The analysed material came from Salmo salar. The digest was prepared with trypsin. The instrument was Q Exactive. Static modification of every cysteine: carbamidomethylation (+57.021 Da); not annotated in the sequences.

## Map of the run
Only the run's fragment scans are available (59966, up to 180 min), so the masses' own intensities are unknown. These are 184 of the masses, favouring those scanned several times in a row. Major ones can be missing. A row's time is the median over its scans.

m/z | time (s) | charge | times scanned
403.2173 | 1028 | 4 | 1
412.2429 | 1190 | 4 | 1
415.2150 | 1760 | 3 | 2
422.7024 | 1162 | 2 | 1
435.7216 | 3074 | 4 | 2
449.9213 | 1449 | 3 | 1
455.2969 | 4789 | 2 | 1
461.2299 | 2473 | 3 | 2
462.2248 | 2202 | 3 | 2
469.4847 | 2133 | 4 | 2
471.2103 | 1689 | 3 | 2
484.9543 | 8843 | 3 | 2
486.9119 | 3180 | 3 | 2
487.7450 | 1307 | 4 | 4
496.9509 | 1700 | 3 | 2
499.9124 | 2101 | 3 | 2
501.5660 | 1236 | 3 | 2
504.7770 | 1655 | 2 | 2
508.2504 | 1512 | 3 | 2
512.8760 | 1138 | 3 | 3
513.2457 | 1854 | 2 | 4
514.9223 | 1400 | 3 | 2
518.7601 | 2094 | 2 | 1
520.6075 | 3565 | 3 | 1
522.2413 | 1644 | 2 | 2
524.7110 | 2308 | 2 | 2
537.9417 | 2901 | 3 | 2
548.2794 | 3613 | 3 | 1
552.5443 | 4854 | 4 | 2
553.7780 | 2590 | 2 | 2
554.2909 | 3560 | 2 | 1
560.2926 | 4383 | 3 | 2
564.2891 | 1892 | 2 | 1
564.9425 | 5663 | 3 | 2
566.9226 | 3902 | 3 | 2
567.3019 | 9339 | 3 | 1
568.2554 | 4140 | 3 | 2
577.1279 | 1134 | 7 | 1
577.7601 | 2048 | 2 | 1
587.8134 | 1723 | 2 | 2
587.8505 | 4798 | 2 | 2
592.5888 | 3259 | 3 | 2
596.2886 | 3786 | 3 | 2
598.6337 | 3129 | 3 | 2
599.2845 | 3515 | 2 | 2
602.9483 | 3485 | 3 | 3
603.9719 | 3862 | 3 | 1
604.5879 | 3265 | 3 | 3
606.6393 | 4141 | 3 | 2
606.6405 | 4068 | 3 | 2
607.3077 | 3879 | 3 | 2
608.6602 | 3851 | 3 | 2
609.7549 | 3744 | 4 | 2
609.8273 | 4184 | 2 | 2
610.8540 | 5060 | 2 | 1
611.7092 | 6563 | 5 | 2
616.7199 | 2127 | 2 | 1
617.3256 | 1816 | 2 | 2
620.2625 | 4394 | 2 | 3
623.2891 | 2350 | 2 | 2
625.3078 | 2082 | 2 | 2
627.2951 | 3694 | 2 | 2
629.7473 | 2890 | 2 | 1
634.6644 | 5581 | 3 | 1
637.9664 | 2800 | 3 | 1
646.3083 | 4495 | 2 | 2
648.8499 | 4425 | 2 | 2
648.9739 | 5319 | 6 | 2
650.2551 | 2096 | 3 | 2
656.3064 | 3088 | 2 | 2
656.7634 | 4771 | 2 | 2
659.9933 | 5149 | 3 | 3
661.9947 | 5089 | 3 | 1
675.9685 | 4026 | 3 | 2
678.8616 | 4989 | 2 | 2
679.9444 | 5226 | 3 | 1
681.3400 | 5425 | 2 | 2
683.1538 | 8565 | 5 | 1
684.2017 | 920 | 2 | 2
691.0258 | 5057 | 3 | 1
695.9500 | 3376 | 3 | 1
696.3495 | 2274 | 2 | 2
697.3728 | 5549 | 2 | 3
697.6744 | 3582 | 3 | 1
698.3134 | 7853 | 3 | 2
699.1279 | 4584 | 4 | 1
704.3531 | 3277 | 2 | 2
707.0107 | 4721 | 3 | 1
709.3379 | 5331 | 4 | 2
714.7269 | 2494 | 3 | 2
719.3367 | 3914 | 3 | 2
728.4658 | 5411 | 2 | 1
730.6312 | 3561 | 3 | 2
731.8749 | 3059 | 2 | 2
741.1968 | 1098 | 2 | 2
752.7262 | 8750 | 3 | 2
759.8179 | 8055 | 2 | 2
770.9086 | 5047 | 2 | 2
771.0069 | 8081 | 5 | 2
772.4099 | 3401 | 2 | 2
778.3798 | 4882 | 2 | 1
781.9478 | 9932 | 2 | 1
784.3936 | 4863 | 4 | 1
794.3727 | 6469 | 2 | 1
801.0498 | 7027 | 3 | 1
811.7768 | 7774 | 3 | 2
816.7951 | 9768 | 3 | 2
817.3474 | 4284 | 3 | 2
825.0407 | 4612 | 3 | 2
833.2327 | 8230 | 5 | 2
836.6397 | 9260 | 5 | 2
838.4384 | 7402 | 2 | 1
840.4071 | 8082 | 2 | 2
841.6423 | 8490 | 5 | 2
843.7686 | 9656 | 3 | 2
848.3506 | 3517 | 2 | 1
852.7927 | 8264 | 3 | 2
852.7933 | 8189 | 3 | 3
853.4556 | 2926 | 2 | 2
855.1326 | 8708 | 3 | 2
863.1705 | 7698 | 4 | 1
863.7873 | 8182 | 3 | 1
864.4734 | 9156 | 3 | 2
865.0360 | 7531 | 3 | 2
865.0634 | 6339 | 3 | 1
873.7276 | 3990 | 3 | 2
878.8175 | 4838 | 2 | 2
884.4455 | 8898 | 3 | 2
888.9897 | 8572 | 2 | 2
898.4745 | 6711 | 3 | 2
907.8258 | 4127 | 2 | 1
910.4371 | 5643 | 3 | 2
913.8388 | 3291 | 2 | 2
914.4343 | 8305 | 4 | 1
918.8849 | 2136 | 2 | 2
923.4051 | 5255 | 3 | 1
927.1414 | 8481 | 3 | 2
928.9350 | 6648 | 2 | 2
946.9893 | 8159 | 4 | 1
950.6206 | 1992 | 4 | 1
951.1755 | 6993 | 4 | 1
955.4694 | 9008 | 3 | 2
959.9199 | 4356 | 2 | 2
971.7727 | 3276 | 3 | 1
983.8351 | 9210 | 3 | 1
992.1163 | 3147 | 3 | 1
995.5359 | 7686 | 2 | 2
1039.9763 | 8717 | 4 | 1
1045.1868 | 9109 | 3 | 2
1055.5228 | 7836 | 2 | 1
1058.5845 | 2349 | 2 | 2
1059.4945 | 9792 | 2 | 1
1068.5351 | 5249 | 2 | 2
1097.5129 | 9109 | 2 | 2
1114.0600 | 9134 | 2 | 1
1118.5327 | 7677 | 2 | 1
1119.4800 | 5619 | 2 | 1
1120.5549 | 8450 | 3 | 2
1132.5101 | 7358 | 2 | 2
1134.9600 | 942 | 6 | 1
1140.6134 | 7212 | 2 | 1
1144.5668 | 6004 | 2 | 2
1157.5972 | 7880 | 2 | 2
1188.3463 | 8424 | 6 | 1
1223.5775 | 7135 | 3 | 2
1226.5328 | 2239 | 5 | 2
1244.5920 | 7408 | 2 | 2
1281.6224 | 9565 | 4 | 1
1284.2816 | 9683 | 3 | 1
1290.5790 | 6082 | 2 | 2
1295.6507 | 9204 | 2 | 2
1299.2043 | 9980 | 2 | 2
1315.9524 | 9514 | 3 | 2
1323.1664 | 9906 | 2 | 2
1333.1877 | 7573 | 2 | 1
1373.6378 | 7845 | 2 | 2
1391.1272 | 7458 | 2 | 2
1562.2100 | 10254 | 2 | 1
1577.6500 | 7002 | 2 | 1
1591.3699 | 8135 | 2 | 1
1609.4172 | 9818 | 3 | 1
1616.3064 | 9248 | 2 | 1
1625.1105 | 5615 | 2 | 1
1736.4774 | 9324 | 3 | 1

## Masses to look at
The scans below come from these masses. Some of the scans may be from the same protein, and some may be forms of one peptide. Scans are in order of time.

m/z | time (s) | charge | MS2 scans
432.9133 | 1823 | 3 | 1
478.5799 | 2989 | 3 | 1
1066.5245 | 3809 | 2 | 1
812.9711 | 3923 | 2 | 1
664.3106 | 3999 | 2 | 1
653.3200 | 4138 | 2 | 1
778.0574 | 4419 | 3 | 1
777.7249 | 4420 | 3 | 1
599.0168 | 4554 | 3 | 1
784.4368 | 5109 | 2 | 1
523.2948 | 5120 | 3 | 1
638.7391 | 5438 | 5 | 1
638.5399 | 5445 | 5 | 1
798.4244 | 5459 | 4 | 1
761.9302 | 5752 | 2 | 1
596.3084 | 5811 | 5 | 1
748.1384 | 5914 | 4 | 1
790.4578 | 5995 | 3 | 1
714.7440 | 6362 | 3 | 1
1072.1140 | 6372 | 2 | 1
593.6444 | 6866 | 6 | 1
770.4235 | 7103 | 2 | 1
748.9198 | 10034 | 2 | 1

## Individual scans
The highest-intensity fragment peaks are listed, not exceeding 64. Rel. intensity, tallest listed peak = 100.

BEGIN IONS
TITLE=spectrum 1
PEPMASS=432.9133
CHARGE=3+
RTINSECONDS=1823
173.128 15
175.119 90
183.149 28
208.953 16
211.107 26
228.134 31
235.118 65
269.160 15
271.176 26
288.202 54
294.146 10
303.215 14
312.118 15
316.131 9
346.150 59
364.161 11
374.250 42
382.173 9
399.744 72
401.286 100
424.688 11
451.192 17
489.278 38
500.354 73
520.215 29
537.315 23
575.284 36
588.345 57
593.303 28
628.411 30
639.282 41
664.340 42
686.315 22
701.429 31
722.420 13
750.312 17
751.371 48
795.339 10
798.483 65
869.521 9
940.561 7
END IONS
Sequence: VQEAAPLVDKAR
Probability: 0.99
Fragment matches: y1 at 175.119, y7²⁺ at 399.744, y7 at 798.483, y5 at 588.345, y3 at 374.250, y4 at 489.278, b2 at 228.134, y6 at 701.429, b2-NH3 at 211.107, y8 at 869.521, y9 at 940.561

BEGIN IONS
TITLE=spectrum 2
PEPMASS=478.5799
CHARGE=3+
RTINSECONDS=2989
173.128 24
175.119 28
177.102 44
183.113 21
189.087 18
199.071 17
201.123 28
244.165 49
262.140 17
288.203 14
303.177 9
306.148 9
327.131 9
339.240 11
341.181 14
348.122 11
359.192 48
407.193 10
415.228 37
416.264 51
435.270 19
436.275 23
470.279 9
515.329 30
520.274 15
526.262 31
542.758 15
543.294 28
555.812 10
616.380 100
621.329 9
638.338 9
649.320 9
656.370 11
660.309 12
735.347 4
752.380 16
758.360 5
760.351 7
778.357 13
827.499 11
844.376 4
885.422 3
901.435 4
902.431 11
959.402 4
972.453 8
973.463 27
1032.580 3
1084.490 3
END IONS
Sequence: KDYIEELQGNPK
Probability: 0.99
Fragment matches: y2 at 244.165, y4 at 415.228, y5-NH3 at 526.262, y5 at 543.294, b4 at 520.274, y3-NH3 at 341.181, b6 at 778.357, y6 at 656.370, b3 at 407.193, b5 at 649.320, b6-H2O at 760.351

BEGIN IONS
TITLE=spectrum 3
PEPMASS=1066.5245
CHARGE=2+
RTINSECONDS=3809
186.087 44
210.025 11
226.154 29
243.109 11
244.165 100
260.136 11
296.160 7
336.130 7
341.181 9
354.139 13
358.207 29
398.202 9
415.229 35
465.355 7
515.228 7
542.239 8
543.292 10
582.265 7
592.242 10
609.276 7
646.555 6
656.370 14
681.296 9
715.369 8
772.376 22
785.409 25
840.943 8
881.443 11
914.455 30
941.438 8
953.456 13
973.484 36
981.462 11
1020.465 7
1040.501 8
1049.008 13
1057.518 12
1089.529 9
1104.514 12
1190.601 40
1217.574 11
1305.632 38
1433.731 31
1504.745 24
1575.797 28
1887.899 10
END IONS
Relative to scan 2, the neutral mass is about 698.32 Da heavier. The peaks in common include that scan's y2, y4, y5 and y6.
Sequence: GEGQGQAAKDYIEELQGNPK
Probability: 0.90
Fragment matches: y2 at 244.165, int(GQ) at 186.087, y10 at 1190.601, y11 at 1305.632, y18²⁺ at 973.484, y4 at 415.229, y12 at 1433.731, y8 at 914.455, y3 at 358.207, y2-H2O at 226.154, y14 at 1575.797, y7 at 785.409, y13 at 1504.745, y6 at 656.370, b4-H2O at 354.139, p-H2O²⁺ at 1057.518, int(GQG) at 243.109, y5 at 543.292, b8-H2O at 681.296, y3-NH3 at 341.181, y4-NH3 at 398.202

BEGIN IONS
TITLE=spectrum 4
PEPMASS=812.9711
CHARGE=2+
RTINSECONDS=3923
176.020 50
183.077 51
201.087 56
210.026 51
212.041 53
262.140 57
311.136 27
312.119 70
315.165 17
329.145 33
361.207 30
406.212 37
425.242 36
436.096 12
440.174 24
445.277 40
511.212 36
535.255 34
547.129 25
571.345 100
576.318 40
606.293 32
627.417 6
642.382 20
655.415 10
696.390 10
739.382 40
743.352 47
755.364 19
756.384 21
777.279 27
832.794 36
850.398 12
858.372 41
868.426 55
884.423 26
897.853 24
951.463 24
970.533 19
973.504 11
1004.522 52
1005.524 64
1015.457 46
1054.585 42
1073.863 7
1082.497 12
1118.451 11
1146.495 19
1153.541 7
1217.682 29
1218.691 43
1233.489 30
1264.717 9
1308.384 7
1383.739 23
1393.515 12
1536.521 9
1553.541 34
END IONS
Sequence: KIGSGLVQEAAPLVDK
Probability: 0.80
Could also be: anything else, 0.20
Fragment matches: y5 at 571.345, y2 at 262.140, b11 at 1054.585, b12²⁺ at 576.318, b5-H2O at 425.242, int(QEA) at 329.145, y3 at 361.207, int(QEA-H2O) at 311.136, y14 at 1383.739, y6 at 642.382, y9 at 970.533, int(IGSG) at 315.165, b7 at 655.415, y7-NH3 at 696.390, b13 at 1264.717, a7 at 627.417

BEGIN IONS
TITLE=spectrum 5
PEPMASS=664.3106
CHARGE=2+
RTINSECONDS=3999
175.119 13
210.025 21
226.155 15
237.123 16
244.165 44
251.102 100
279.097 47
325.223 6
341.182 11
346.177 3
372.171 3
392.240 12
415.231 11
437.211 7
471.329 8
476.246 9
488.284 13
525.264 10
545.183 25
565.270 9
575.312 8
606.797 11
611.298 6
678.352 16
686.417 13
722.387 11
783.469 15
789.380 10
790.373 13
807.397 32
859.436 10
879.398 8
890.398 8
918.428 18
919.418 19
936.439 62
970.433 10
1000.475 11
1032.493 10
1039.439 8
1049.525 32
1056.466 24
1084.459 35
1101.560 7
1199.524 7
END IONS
Sequence: unidentified

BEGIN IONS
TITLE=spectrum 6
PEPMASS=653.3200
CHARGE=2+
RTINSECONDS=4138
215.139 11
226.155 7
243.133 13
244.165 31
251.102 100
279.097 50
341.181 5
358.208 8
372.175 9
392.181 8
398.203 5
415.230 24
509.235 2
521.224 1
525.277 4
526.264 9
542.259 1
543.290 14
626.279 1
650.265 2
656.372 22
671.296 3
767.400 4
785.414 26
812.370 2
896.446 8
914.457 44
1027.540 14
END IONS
Against scan 2, this peptide measures about 128.09 Da lighter. Recurring here: scan 2's y2, y4, y5 and y6. Shifted by that mass: scan 2's b3 to 279.097 (b2 here), b4 to 392.181 (b3 here), b5 to 521.224 (b4 here), b6 to 650.265 (b5 here).
Sequence: DYIEELQGNPK
Probability: 0.99
Fragment matches: a2 at 251.102, b2 at 279.097, y8 at 914.457, y2 at 244.165, y7 at 785.414, y4 at 415.230, y6 at 656.372, y5 at 543.290, y9 at 1027.540, int(IE) at 243.133, int(IE-CO) at 215.139, int(IEE) at 372.175, y5-NH3 at 526.264, y3 at 358.208, b3 at 392.181, y8-H2O at 896.446, y2-H2O at 226.155, y4-NH3 at 398.203, y3-NH3 at 341.181, y7-H2O at 767.400, b5 at 650.265, b4 at 521.224

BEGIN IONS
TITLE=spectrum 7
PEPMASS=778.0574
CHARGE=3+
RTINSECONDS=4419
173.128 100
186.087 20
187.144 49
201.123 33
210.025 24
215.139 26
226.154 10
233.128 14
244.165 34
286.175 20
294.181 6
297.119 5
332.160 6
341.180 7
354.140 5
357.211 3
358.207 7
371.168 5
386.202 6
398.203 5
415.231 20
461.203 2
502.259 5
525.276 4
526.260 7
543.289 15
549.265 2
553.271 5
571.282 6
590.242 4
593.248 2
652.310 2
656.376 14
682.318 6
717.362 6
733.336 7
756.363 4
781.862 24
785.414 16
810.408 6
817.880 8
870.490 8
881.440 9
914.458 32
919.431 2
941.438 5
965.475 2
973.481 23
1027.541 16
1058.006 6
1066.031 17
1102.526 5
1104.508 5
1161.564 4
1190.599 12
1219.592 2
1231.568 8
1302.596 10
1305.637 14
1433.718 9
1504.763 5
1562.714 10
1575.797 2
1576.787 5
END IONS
Against scan 3, this peptide measures about 200.12 Da heavier. Recurring here: that scan's y7, y8, y10, y11, y12, y13, y14 and y18²⁺.
Sequence: SLGEGQGQAAKDYIEELQGNPK
Probability: 0.90
Fragment matches: a2 at 173.128, y2 at 244.165, b2 at 201.123, y8 at 914.458, y18²⁺ at 973.481, y4 at 415.231, int(GQ) at 186.087, y7 at 785.414, y9 at 1027.541, y5 at 543.289, y11 at 1305.637, y6 at 656.376, y10 at 1190.599, y2-H2O at 226.154, y12 at 1433.718, y3-NH3 at 341.180, y3 at 358.207, y5-NH3 at 526.260, int(AAKD) at 386.202, y20-NH3²⁺ at 1058.006, y12²⁺ at 717.362, int(GQGQ) at 371.168, y4-NH3 at 398.203, y13 at 1504.763, y14 at 1575.797

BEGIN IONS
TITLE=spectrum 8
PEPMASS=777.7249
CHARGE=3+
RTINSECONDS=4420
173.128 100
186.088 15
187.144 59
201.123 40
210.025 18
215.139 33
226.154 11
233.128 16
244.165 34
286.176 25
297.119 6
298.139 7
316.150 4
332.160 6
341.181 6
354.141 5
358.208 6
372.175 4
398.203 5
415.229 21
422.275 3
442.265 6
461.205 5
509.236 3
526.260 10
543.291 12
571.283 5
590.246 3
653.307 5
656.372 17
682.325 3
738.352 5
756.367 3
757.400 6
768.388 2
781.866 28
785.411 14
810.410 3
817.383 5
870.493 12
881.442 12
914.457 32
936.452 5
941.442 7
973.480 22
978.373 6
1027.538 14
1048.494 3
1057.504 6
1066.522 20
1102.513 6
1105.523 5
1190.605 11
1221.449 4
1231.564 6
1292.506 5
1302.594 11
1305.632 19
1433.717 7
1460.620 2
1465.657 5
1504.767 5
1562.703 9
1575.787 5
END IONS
Against scan 2, this peptide measures about 897.44 Da heavier. Shared peaks include that scan's y2, y4, y5 and y6.
Sequence: SLGQGQGQAAKDYIEELQGNPK
Probability: 0.99
Fragment matches: a2 at 173.128, b2 at 201.123, y2 at 244.165, y8 at 914.457, y18²⁺ at 973.480, y4 at 415.229, y11 at 1305.632, y6 at 656.372, int(GQ) at 186.088, y9 at 1027.538, y7 at 785.411, y5 at 543.291, y10 at 1190.605, y2-H2O at 226.154, y5-NH3 at 526.260, y12 at 1433.717, y20-NH3²⁺ at 1057.504, y3-NH3 at 341.181, y3 at 358.208, b6 at 571.283, y13 at 1504.767, y14 at 1575.787, y17-NH3²⁺ at 936.452, y4-NH3 at 398.203, b8-H2O at 738.352, int(IEE) at 372.175, b8 at 756.367, y7-NH3 at 768.388

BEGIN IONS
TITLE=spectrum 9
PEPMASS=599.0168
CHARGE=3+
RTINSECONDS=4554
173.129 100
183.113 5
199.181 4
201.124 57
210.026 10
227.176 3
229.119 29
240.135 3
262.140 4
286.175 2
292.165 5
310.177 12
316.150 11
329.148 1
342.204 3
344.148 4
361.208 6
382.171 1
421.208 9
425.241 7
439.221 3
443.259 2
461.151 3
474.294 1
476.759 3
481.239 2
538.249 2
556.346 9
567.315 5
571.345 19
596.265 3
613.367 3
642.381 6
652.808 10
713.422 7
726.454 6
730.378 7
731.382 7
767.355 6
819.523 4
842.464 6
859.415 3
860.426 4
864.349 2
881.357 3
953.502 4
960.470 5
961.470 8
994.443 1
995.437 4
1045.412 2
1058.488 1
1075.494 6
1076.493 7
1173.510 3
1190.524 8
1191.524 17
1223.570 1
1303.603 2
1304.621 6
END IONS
Sequence: AVKIGSGLVQEAAPLVDK
Probability: 0.99
Fragment matches: y5 at 571.345, b6 at 556.346, y7 at 713.422, b8 at 726.454, y6 at 642.381, y3 at 361.208, y8 at 842.464, y9-NH3 at 953.502, y2 at 262.140, b7 at 613.367, y9-H2O²⁺ at 476.759, y5²⁺ at 286.175, y4 at 474.294

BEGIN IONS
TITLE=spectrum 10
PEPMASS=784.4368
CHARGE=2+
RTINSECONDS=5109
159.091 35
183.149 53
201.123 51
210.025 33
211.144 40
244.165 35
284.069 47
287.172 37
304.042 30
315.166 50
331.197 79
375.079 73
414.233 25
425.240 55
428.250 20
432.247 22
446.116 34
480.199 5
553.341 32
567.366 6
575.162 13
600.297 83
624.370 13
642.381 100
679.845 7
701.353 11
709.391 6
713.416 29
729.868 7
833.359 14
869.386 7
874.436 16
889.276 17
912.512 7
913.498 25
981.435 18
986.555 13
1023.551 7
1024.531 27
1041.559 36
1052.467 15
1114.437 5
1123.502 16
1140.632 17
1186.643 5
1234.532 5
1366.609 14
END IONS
Sequence: IGSGLVQEAAPLVDKA
Probability: 0.99
Fragment matches: y6 at 642.381, int(PLVD) at 425.240, y2-NH3 at 201.123, b4 at 315.166, a4 at 287.172, y10 at 1041.559, y7 at 713.416, y10-NH3 at 1024.531, y4-H2O at 414.233, y9 at 913.498, y4 at 432.247, b5 at 428.250, y11 at 1140.632, y6-H2O at 624.370, b11 at 1023.551

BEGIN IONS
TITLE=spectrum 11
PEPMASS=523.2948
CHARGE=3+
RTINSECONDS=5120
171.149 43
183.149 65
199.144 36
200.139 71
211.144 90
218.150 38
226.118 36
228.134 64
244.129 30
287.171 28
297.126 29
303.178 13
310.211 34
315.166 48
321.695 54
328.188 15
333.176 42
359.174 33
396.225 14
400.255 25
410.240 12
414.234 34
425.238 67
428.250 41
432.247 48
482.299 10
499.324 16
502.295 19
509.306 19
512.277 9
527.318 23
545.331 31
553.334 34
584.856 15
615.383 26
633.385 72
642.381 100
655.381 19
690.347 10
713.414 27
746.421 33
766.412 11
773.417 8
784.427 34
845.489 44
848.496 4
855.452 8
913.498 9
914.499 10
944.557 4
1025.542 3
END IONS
Same neutral mass as scan 10, in a different charge state and at about the same time. Shared peaks include that scan's b4, b5, y4, y6, y7 and y9.
Sequence: IGSGLVQEAAPLVDKA
Probability: 0.99
Fragment matches: y6 at 642.381, y2-H2O at 200.139, int(PLVD) at 425.238, y6²⁺ at 321.695, b4 at 315.166, y4 at 432.247, y3 at 333.176, b5 at 428.250, y2 at 218.150, b8 at 784.427, y4-H2O at 414.234, int(PLVDK) at 553.334, int(PLV) at 310.211, y5 at 545.331, a4 at 287.171, y7 at 713.414, a5 at 400.255, b6 at 527.318, b6-H2O at 509.306, b7 at 655.381, a6 at 499.324, int(LVD) at 328.188, b5-H2O at 410.240, b8-H2O at 766.412, y9 isotope at 914.499, y10-H2O²⁺ at 512.277, y9 at 913.498, b9 at 855.452

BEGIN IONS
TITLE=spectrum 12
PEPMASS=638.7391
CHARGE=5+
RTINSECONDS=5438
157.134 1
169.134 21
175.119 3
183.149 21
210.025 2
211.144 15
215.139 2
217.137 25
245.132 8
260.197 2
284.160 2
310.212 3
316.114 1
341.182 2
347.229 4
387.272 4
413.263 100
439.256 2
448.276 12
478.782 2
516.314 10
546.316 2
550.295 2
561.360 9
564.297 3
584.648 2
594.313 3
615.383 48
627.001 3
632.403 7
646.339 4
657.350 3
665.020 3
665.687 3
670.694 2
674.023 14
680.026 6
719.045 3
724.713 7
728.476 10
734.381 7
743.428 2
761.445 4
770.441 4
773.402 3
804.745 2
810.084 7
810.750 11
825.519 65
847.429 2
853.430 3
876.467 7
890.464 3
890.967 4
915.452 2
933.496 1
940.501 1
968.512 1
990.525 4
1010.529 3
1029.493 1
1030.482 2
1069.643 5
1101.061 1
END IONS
Sequence: ARMAGLGLYGHYVRPHVGTYLDEAITSIK picked at isotope +1
Probability: 0.99
Fragment matches: y4 at 448.276, y5 at 561.360, y6 at 632.403, y8 at 876.467, b22³⁺ at 810.084, y3 at 347.229, b10 at 990.525, b16²⁺ isotope at 890.967, y7 at 761.445, b8 at 770.441, b14²⁺ at 773.402, b11²⁺ at 564.297, b16²⁺ at 890.464, b17³⁺ at 627.001, b7 at 657.350, b19-NH3²⁺ at 1010.529, y2 at 260.197, y7-H2O at 743.428, int(DEA) at 316.114, b9 at 933.496, b18²⁺ at 968.512

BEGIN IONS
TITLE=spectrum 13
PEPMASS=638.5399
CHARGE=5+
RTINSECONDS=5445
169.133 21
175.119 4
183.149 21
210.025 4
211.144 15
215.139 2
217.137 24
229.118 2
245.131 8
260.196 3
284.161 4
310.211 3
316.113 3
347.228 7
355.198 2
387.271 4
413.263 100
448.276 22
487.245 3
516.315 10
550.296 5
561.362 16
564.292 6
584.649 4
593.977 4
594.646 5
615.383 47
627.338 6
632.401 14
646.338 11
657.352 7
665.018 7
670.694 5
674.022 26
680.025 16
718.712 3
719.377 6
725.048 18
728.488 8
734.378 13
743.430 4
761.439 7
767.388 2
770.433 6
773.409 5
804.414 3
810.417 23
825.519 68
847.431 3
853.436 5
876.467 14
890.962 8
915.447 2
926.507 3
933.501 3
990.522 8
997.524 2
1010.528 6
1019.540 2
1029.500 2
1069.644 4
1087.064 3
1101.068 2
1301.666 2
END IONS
Sequence: ARMAGLGLYGHYVRPHVGTYLDEAITSIK
Probability: 0.99
Fragment matches: y4 at 448.276, y5 at 561.362, y6 at 632.401, y8 at 876.467, b10 at 990.522, y3 at 347.228, y7 at 761.439, b7 at 657.352, b8 at 770.433, b11²⁺ at 564.292, y11²⁺ at 627.338, b19-NH3²⁺ at 1010.528, b14²⁺ at 773.409, b16³⁺ at 593.977, y7-H2O at 743.430, int(DEA) at 316.113, y2 at 260.196, b9 at 933.501, b5 at 487.245

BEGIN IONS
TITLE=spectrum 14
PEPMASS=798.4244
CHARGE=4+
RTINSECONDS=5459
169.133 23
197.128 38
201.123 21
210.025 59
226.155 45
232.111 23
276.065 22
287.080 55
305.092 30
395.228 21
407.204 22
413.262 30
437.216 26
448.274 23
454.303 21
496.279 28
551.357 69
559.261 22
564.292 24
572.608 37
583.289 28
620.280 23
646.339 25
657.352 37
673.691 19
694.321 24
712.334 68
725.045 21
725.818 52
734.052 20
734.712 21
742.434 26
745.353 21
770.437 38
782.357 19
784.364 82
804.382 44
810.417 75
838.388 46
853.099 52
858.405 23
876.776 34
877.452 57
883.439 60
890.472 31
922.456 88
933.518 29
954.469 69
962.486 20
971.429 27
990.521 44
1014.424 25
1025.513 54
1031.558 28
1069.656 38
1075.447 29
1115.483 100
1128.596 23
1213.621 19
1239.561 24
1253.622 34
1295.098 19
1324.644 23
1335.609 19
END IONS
Sequence: ARMAGLGLYGHYVRPHVGTYLDEAITSIK picked at isotope +2
Probability: 0.90
Fragment matches: b23³⁺ at 853.099, b10 at 990.521, b8 at 770.437, b7 at 657.352, b24³⁺ at 876.776, b16²⁺ at 890.472, y18²⁺ at 1031.558, b11²⁺ at 564.292, y4 at 448.274, y20²⁺ at 1128.596, b20³⁺ at 734.052

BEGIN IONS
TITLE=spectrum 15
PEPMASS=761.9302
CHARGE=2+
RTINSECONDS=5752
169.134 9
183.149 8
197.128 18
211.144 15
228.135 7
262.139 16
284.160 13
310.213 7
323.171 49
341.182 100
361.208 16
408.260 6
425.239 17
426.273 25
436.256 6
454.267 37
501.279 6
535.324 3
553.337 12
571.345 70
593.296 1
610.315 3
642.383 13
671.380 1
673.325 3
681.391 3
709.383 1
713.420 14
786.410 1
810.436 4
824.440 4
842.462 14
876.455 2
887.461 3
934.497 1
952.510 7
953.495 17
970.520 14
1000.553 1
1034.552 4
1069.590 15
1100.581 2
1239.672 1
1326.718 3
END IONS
Against scan 9, the neutral mass is about 272.18 Da lighter. Recurring here: scan 9's y2, y3, y5, y6, y7 and y8. Moved by the same mass: that scan's b6 to 284.160 (b3 here), b7 to 341.182 (b4 here), b8 to 454.267 (b5 here).
Sequence: [Delta:H(2)C(2)]-IGSGLVQEAAPLVDK
Probability: 0.90
Fragment matches: b4 at 341.182, y5 at 571.345, b4-H2O at 323.171, b5 at 454.267, a5 at 426.273, b2 at 197.128, int(PLVD) at 425.239, y9-NH3 at 953.495, y3 at 361.208, y2 at 262.139, int(PL) at 211.144, y10 at 1069.590, y9 at 970.520, y8 at 842.462, y7 at 713.420, y6 at 642.383, b3 at 284.160, b6 at 553.337, a2 at 169.134, int(PL-CO) at 183.149, int(VQ) at 228.135, int(PLV) at 310.213, b10 at 952.510, b5-H2O at 436.256, b8 at 810.436, b7 at 681.391, y13 at 1326.718, b6-H2O at 535.324, b10-H2O at 934.497

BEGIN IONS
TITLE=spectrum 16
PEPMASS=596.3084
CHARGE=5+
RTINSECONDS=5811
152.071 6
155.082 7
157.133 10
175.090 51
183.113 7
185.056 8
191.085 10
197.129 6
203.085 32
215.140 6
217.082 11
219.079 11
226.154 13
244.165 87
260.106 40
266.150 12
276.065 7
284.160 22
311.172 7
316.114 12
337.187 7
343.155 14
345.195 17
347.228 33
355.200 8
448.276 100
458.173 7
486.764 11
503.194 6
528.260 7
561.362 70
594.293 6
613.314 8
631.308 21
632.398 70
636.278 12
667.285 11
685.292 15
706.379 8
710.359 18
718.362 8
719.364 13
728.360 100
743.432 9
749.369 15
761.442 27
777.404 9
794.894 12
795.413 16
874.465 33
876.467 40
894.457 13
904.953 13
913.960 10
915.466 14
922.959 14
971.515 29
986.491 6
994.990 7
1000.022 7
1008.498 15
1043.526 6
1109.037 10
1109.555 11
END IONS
Sequence: MAGLGLYGHYVRPH[Oxidation]VGTYLDEAITSIK
Probability: 0.15
Could also be: MAGLGLYGH[Oxidation]YVRPHVGTYLDEAITSIK, 0.15; MAGLGLYGHYVRP[Oxidation]HVGTYLDEAITSIK, 0.10; anything else, 0.60
Same sequence; the site is what is uncertain.
Fragment matches, taking the likeliest candidate: y4 at 448.276, y5 at 561.362, y6 at 632.398, a2 at 175.090, b3 at 260.106, y8 at 876.467, y3 at 347.228, b2 at 203.085, y7 at 761.442, b17-NH3²⁺ at 904.953, int(DEA) at 316.114, y9-NH3²⁺ at 486.764, b20²⁺ at 1109.037, y7-H2O at 743.432, b18²⁺ at 994.990, b18-NH3²⁺ at 986.491, int(IT) at 215.140, int(IT-H2O) at 197.129

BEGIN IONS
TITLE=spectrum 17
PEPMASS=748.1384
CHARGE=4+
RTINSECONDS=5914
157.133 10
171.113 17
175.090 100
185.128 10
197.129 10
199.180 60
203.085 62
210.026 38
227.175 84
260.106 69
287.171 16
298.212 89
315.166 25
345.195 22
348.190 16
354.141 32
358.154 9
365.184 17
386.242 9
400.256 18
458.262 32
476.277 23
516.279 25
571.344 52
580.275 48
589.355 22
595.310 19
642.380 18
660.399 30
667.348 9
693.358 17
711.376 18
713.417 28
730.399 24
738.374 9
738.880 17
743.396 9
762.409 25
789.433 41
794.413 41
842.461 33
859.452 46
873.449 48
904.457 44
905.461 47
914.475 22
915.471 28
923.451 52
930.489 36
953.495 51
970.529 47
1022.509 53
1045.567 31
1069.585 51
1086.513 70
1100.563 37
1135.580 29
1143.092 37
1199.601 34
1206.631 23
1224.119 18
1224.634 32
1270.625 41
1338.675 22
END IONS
Sequence: MAGLGLYGHYVRPHVGTYLDEAITS[Formyl]IK
Probability: 0.60
Could also be: MAGLGLYGHYVRPHVGTYLDEAIT[Formyl]SIK, 0.30
Same sequence; the site is what is uncertain.
Fragment matches, taking the likeliest candidate: a2 at 175.090, b3 at 260.106, b2 at 203.085, y5-H2O at 571.344, y26³⁺ at 953.495, b17²⁺ at 905.461, y8 at 904.457, y7 at 789.433, y4-H2O at 458.262, y6 at 660.399, y4 at 476.277, y16²⁺ at 914.475, y5 at 589.355, y12 at 1338.675, y6-H2O at 642.380, y21²⁺ at 1224.119

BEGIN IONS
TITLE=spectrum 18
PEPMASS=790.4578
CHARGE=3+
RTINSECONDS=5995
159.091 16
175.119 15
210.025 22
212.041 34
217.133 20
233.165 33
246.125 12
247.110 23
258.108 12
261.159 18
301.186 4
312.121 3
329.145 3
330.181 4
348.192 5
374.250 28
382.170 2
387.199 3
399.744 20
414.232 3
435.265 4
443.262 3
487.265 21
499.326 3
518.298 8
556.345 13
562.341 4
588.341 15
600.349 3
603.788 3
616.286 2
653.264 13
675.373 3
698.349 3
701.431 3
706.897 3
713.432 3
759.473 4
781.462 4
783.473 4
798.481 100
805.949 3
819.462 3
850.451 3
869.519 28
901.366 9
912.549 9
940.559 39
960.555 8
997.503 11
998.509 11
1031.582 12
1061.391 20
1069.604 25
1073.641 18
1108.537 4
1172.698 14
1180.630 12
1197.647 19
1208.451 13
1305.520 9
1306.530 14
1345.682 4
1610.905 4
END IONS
Against scan 1, this peptide measures about 1072.63 Da heavier. The peaks in common include that scan's y1, y3, y5, y6, y7, y7²⁺, y8 and y9.
Sequence: FLSAVKIGSGLVQEAAPLVDKAR
Probability: 0.99
Fragment matches: y7 at 798.481, y9 at 940.559, a2 at 233.165, y3 at 374.250, y8 at 869.519, y10 at 1069.604, y7²⁺ at 399.744, y11 at 1197.647, b11 at 1073.641, b2 at 261.159, y1 at 175.119, y5 at 588.341, b12 at 1172.698, int(QE) at 258.108, y11-NH3 at 1180.630, b5 at 518.298, b10 at 960.555, b3 at 348.192, b7 at 759.473, y7-NH3 at 781.462, y8²⁺ at 435.265, b3-H2O at 330.181, y16 at 1610.905, int(QEA) at 329.145, y6 at 701.431, b14-NH3²⁺ at 706.897, y16²⁺ at 805.949, int(VDKA) at 414.232, b9-H2O²⁺ at 443.262

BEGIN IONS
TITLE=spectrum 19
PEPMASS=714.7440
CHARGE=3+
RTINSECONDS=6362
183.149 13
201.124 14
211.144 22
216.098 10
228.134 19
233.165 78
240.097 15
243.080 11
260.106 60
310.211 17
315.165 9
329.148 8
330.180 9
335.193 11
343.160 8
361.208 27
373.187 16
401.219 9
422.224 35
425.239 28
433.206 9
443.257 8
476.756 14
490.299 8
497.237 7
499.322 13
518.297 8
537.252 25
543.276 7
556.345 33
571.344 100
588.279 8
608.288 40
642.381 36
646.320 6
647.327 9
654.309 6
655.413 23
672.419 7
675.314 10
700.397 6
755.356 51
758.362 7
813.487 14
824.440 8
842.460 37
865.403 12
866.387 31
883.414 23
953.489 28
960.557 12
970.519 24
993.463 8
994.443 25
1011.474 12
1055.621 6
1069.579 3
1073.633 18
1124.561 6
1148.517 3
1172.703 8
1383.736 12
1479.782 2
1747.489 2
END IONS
Relative to scan 18, the neutral mass is about 227.14 Da lighter. Recurring here: that scan's b5, b10, b11 and b12. Moved by the same mass: scan 18's y5 to 361.208 (y3 here), y7 to 571.344 (y5 here), y8 to 642.381 (y6 here), y10 to 842.460 (y8 here), y11 to 970.519 (y9 here).
Sequence: FLSAVKIGSGLVQEAAPLVDK
Probability: 0.90
Fragment matches: y5 at 571.344, a2 at 233.165, y8 at 842.460, y6 at 642.381, y9-NH3 at 953.489, int(PLVD) at 425.239, y3 at 361.208, y9 at 970.519, b11 at 1073.633, int(PLV) at 310.211, y9-H2O²⁺ at 476.756, b10 at 960.557, y14 at 1383.736, b3-H2O at 330.180, b4-H2O at 401.219, int(IGSG) at 315.165, int(QEA) at 329.148, b12 at 1172.703, b5 at 518.297, a5 at 490.299, b11-H2O at 1055.621, y10 at 1069.579
Probable co-eluting peptide: MQLSQSLDNLQQFADSTSK [z=3] - b2 at 260.106, y3 at 335.193, b3 at 373.187, y4 at 422.224, y5 at 537.252, b5 at 588.279, y6 at 608.288, b6 at 675.314, y7 at 755.356, y8 at 883.414, y9 at 1011.474, y10 at 1124.561

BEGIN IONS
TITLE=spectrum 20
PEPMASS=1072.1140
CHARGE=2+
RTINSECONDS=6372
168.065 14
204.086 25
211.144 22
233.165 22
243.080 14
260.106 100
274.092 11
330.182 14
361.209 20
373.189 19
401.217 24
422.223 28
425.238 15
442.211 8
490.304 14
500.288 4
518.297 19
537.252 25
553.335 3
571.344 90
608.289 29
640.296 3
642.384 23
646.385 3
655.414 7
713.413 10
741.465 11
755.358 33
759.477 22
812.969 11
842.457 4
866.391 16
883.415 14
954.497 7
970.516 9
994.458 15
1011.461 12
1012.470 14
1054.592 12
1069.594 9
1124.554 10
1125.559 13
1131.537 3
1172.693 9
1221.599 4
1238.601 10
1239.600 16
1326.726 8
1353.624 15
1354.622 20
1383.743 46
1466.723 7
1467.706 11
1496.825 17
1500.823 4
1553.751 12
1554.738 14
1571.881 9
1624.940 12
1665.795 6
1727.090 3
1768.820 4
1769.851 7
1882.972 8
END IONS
Sequence: FLSAVKIGSGLVQEAAPLVDK picked at isotope +1
Probability: 0.99
Fragment matches: y5 at 571.344, y14 at 1383.743, b4-H2O at 401.217, y6 at 642.384, b7 at 759.477, a2 at 233.165, y3 at 361.209, b5 at 518.297, y15 at 1496.825, int(PLVD) at 425.238, b3-H2O at 330.182, a5 at 490.304, y16 at 1624.940, y16²⁺ at 812.969, b7-H2O at 741.465, y7 at 713.413, b16 at 1571.881, b12 at 1172.693, y9 at 970.516, y10 at 1069.594, y13 at 1326.726, y8 at 842.457, b5-H2O at 500.288, b15 at 1500.823, b6 at 646.385, y5-H2O at 553.335

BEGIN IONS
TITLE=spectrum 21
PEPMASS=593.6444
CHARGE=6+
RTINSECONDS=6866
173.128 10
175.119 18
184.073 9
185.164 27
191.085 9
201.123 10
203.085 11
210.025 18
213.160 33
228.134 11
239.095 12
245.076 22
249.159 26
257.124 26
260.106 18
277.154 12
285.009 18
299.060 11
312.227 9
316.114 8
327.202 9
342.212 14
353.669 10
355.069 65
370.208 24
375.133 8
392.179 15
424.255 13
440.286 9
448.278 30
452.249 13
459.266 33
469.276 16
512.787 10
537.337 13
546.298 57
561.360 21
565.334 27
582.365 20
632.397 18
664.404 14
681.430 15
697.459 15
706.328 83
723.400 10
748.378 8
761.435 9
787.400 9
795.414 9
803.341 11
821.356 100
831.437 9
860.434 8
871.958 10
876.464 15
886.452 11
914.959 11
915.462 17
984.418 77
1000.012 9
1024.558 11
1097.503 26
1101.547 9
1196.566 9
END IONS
Sequence: no peptide assigned

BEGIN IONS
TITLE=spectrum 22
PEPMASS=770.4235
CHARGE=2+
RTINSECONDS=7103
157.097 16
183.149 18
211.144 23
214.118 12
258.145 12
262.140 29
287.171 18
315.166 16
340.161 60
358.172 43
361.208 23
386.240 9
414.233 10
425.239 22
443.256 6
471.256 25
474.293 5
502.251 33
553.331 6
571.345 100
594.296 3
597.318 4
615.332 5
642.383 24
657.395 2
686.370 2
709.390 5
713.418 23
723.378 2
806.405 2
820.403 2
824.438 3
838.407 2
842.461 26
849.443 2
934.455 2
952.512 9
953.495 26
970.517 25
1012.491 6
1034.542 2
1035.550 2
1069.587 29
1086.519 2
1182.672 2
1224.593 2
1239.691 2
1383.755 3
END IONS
Against scan 15, the neutral mass is about 16.99 Da heavier. Recurring here: scan 15's y2, y3, y5, y6, y7, y8, y9 and y10. Shifted by that mass: that scan's b2 to 214.118, b4 to 358.172, b5 to 471.256.
Sequence: [Carbamyl]-IGSGLVQEAAPLVDK
Probability: 0.90
Fragment matches: y5 at 571.345, b4-H2O at 340.161, b4 at 358.172, y10 at 1069.587, y2 at 262.140, y9-NH3 at 953.495, y8 at 842.461, y9 at 970.517, b5 at 471.256, y6 at 642.383, y7 at 713.418, int(PL) at 211.144, y3 at 361.208, int(PLVD) at 425.239, int(PL-CO) at 183.149, int(GSGL) at 315.166, b1 at 157.097, b2 at 214.118, int(SGL) at 258.145, y9-H2O at 952.512, y5-H2O at 553.331, y4 at 474.293, y14 at 1383.755, y11 at 1182.672, y12 at 1239.691

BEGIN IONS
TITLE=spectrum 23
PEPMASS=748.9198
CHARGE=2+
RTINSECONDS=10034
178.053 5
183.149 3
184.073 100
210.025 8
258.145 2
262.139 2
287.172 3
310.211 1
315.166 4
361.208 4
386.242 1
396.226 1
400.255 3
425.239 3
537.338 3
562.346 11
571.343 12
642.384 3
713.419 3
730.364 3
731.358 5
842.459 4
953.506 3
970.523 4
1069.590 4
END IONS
Compared with scan 15, this peptide measures about 26.02 Da lighter. The peaks in common include scan 15's y2, y3, y5, y6, y7, y8, y9 and y10. Moved by the same mass: scan 15's b3 to 258.145, b4 to 315.166.
Sequence: IGSGLVQEAAPLVDK
Probability: 0.99
Fragment matches: y5 at 571.343, y9 at 970.523, y8 at 842.459, b4 at 315.166, y10 at 1069.590, y3 at 361.208, a4 at 287.172, y7 at 713.419, int(PLVD) at 425.239, y6 at 642.384, y9-NH3 at 953.506, b3 at 258.145, y2 at 262.139, int(PLV) at 310.211

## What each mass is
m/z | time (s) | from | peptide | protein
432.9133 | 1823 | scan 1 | VQEAAPLVDKAR | Apolipoprotein A-II (A0A1S3RYP1)
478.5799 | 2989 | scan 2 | KDYIEELQGNPK | Apolipoprotein A-II (A0A1S3RYP1)
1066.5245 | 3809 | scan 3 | GEGQGQAAKDYIEELQGNPK | Apolipoprotein A-II (A0A1S3RYP1) (or a close relative)
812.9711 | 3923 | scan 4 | KIGSGLVQEAAPLVDK (uncertain) | Apolipoprotein A-II (A0A1S3RYP1), if the peptide is right
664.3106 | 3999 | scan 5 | unlabelled | -
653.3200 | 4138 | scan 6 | DYIEELQGNPK | Apolipoprotein A-II (A0A1S3RYP1)
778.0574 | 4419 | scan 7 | SLGEGQGQAAKDYIEELQGNPK | Apolipoprotein A-II (A0A1S3RYP1) (or a close relative)
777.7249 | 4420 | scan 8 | SLGQGQGQAAKDYIEELQGNPK | Apolipoprotein A-II (A0A1S3RYP1)
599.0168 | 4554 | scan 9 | AVKIGSGLVQEAAPLVDK | Apolipoprotein A-II (A0A1S3RYP1)
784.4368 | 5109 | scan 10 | IGSGLVQEAAPLVDKA | Apolipoprotein A-II (A0A1S3RYP1)
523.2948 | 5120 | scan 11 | IGSGLVQEAAPLVDKA | Apolipoprotein A-II (A0A1S3RYP1)
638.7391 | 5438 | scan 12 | ARMAGLGLYGHYVRPHVGTYLDEAITSIK picked at isotope +1 | Apolipoprotein A-II (A0A1S3RYP1)
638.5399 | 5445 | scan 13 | ARMAGLGLYGHYVRPHVGTYLDEAITSIK | Apolipoprotein A-II (A0A1S3RYP1)
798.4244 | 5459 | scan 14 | ARMAGLGLYGHYVRPHVGTYLDEAITSIK picked at isotope +2 | Apolipoprotein A-II (A0A1S3RYP1)
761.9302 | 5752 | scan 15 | [Delta:H(2)C(2)]-IGSGLVQEAAPLVDK | Apolipoprotein A-II (A0A1S3RYP1)
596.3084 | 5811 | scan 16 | MAGLGLYGHYVRPH[Oxidation]VGTYLDEAITSIK (only a guess) | Apolipoprotein A-II (A0A1S3RYP1), if the peptide is right
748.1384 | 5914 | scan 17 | MAGLGLYGHYVRPHVGTYLDEAITS[Formyl]IK (site uncertain) | Apolipoprotein A-II (A0A1S3RYP1)
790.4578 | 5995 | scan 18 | FLSAVKIGSGLVQEAAPLVDKAR | Apolipoprotein A-II (A0A1S3RYP1)
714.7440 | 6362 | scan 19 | FLSAVKIGSGLVQEAAPLVDK | Apolipoprotein A-II (A0A1S3RYP1)
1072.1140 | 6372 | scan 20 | FLSAVKIGSGLVQEAAPLVDK picked at isotope +1 | Apolipoprotein A-II (A0A1S3RYP1)
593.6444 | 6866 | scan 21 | unlabelled | -
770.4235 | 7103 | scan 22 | [Carbamyl]-IGSGLVQEAAPLVDK | Apolipoprotein A-II (A0A1S3RYP1)
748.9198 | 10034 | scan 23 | IGSGLVQEAAPLVDK | Apolipoprotein A-II (A0A1S3RYP1)

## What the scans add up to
- Scans 1, 2, 3, 6, 7, 8, 9, 10, 11, 12, 13, 14, 15, 17, 18, 19, 20, 22 and 23: 13 peptides of Apolipoprotein A-II (LOC106605687, A0A1S3RYP1). These scans cover residues 103-174 of its 185 residues. 2 of the peptides could also come from a close relative. Scans 4 and 16 may belong here too.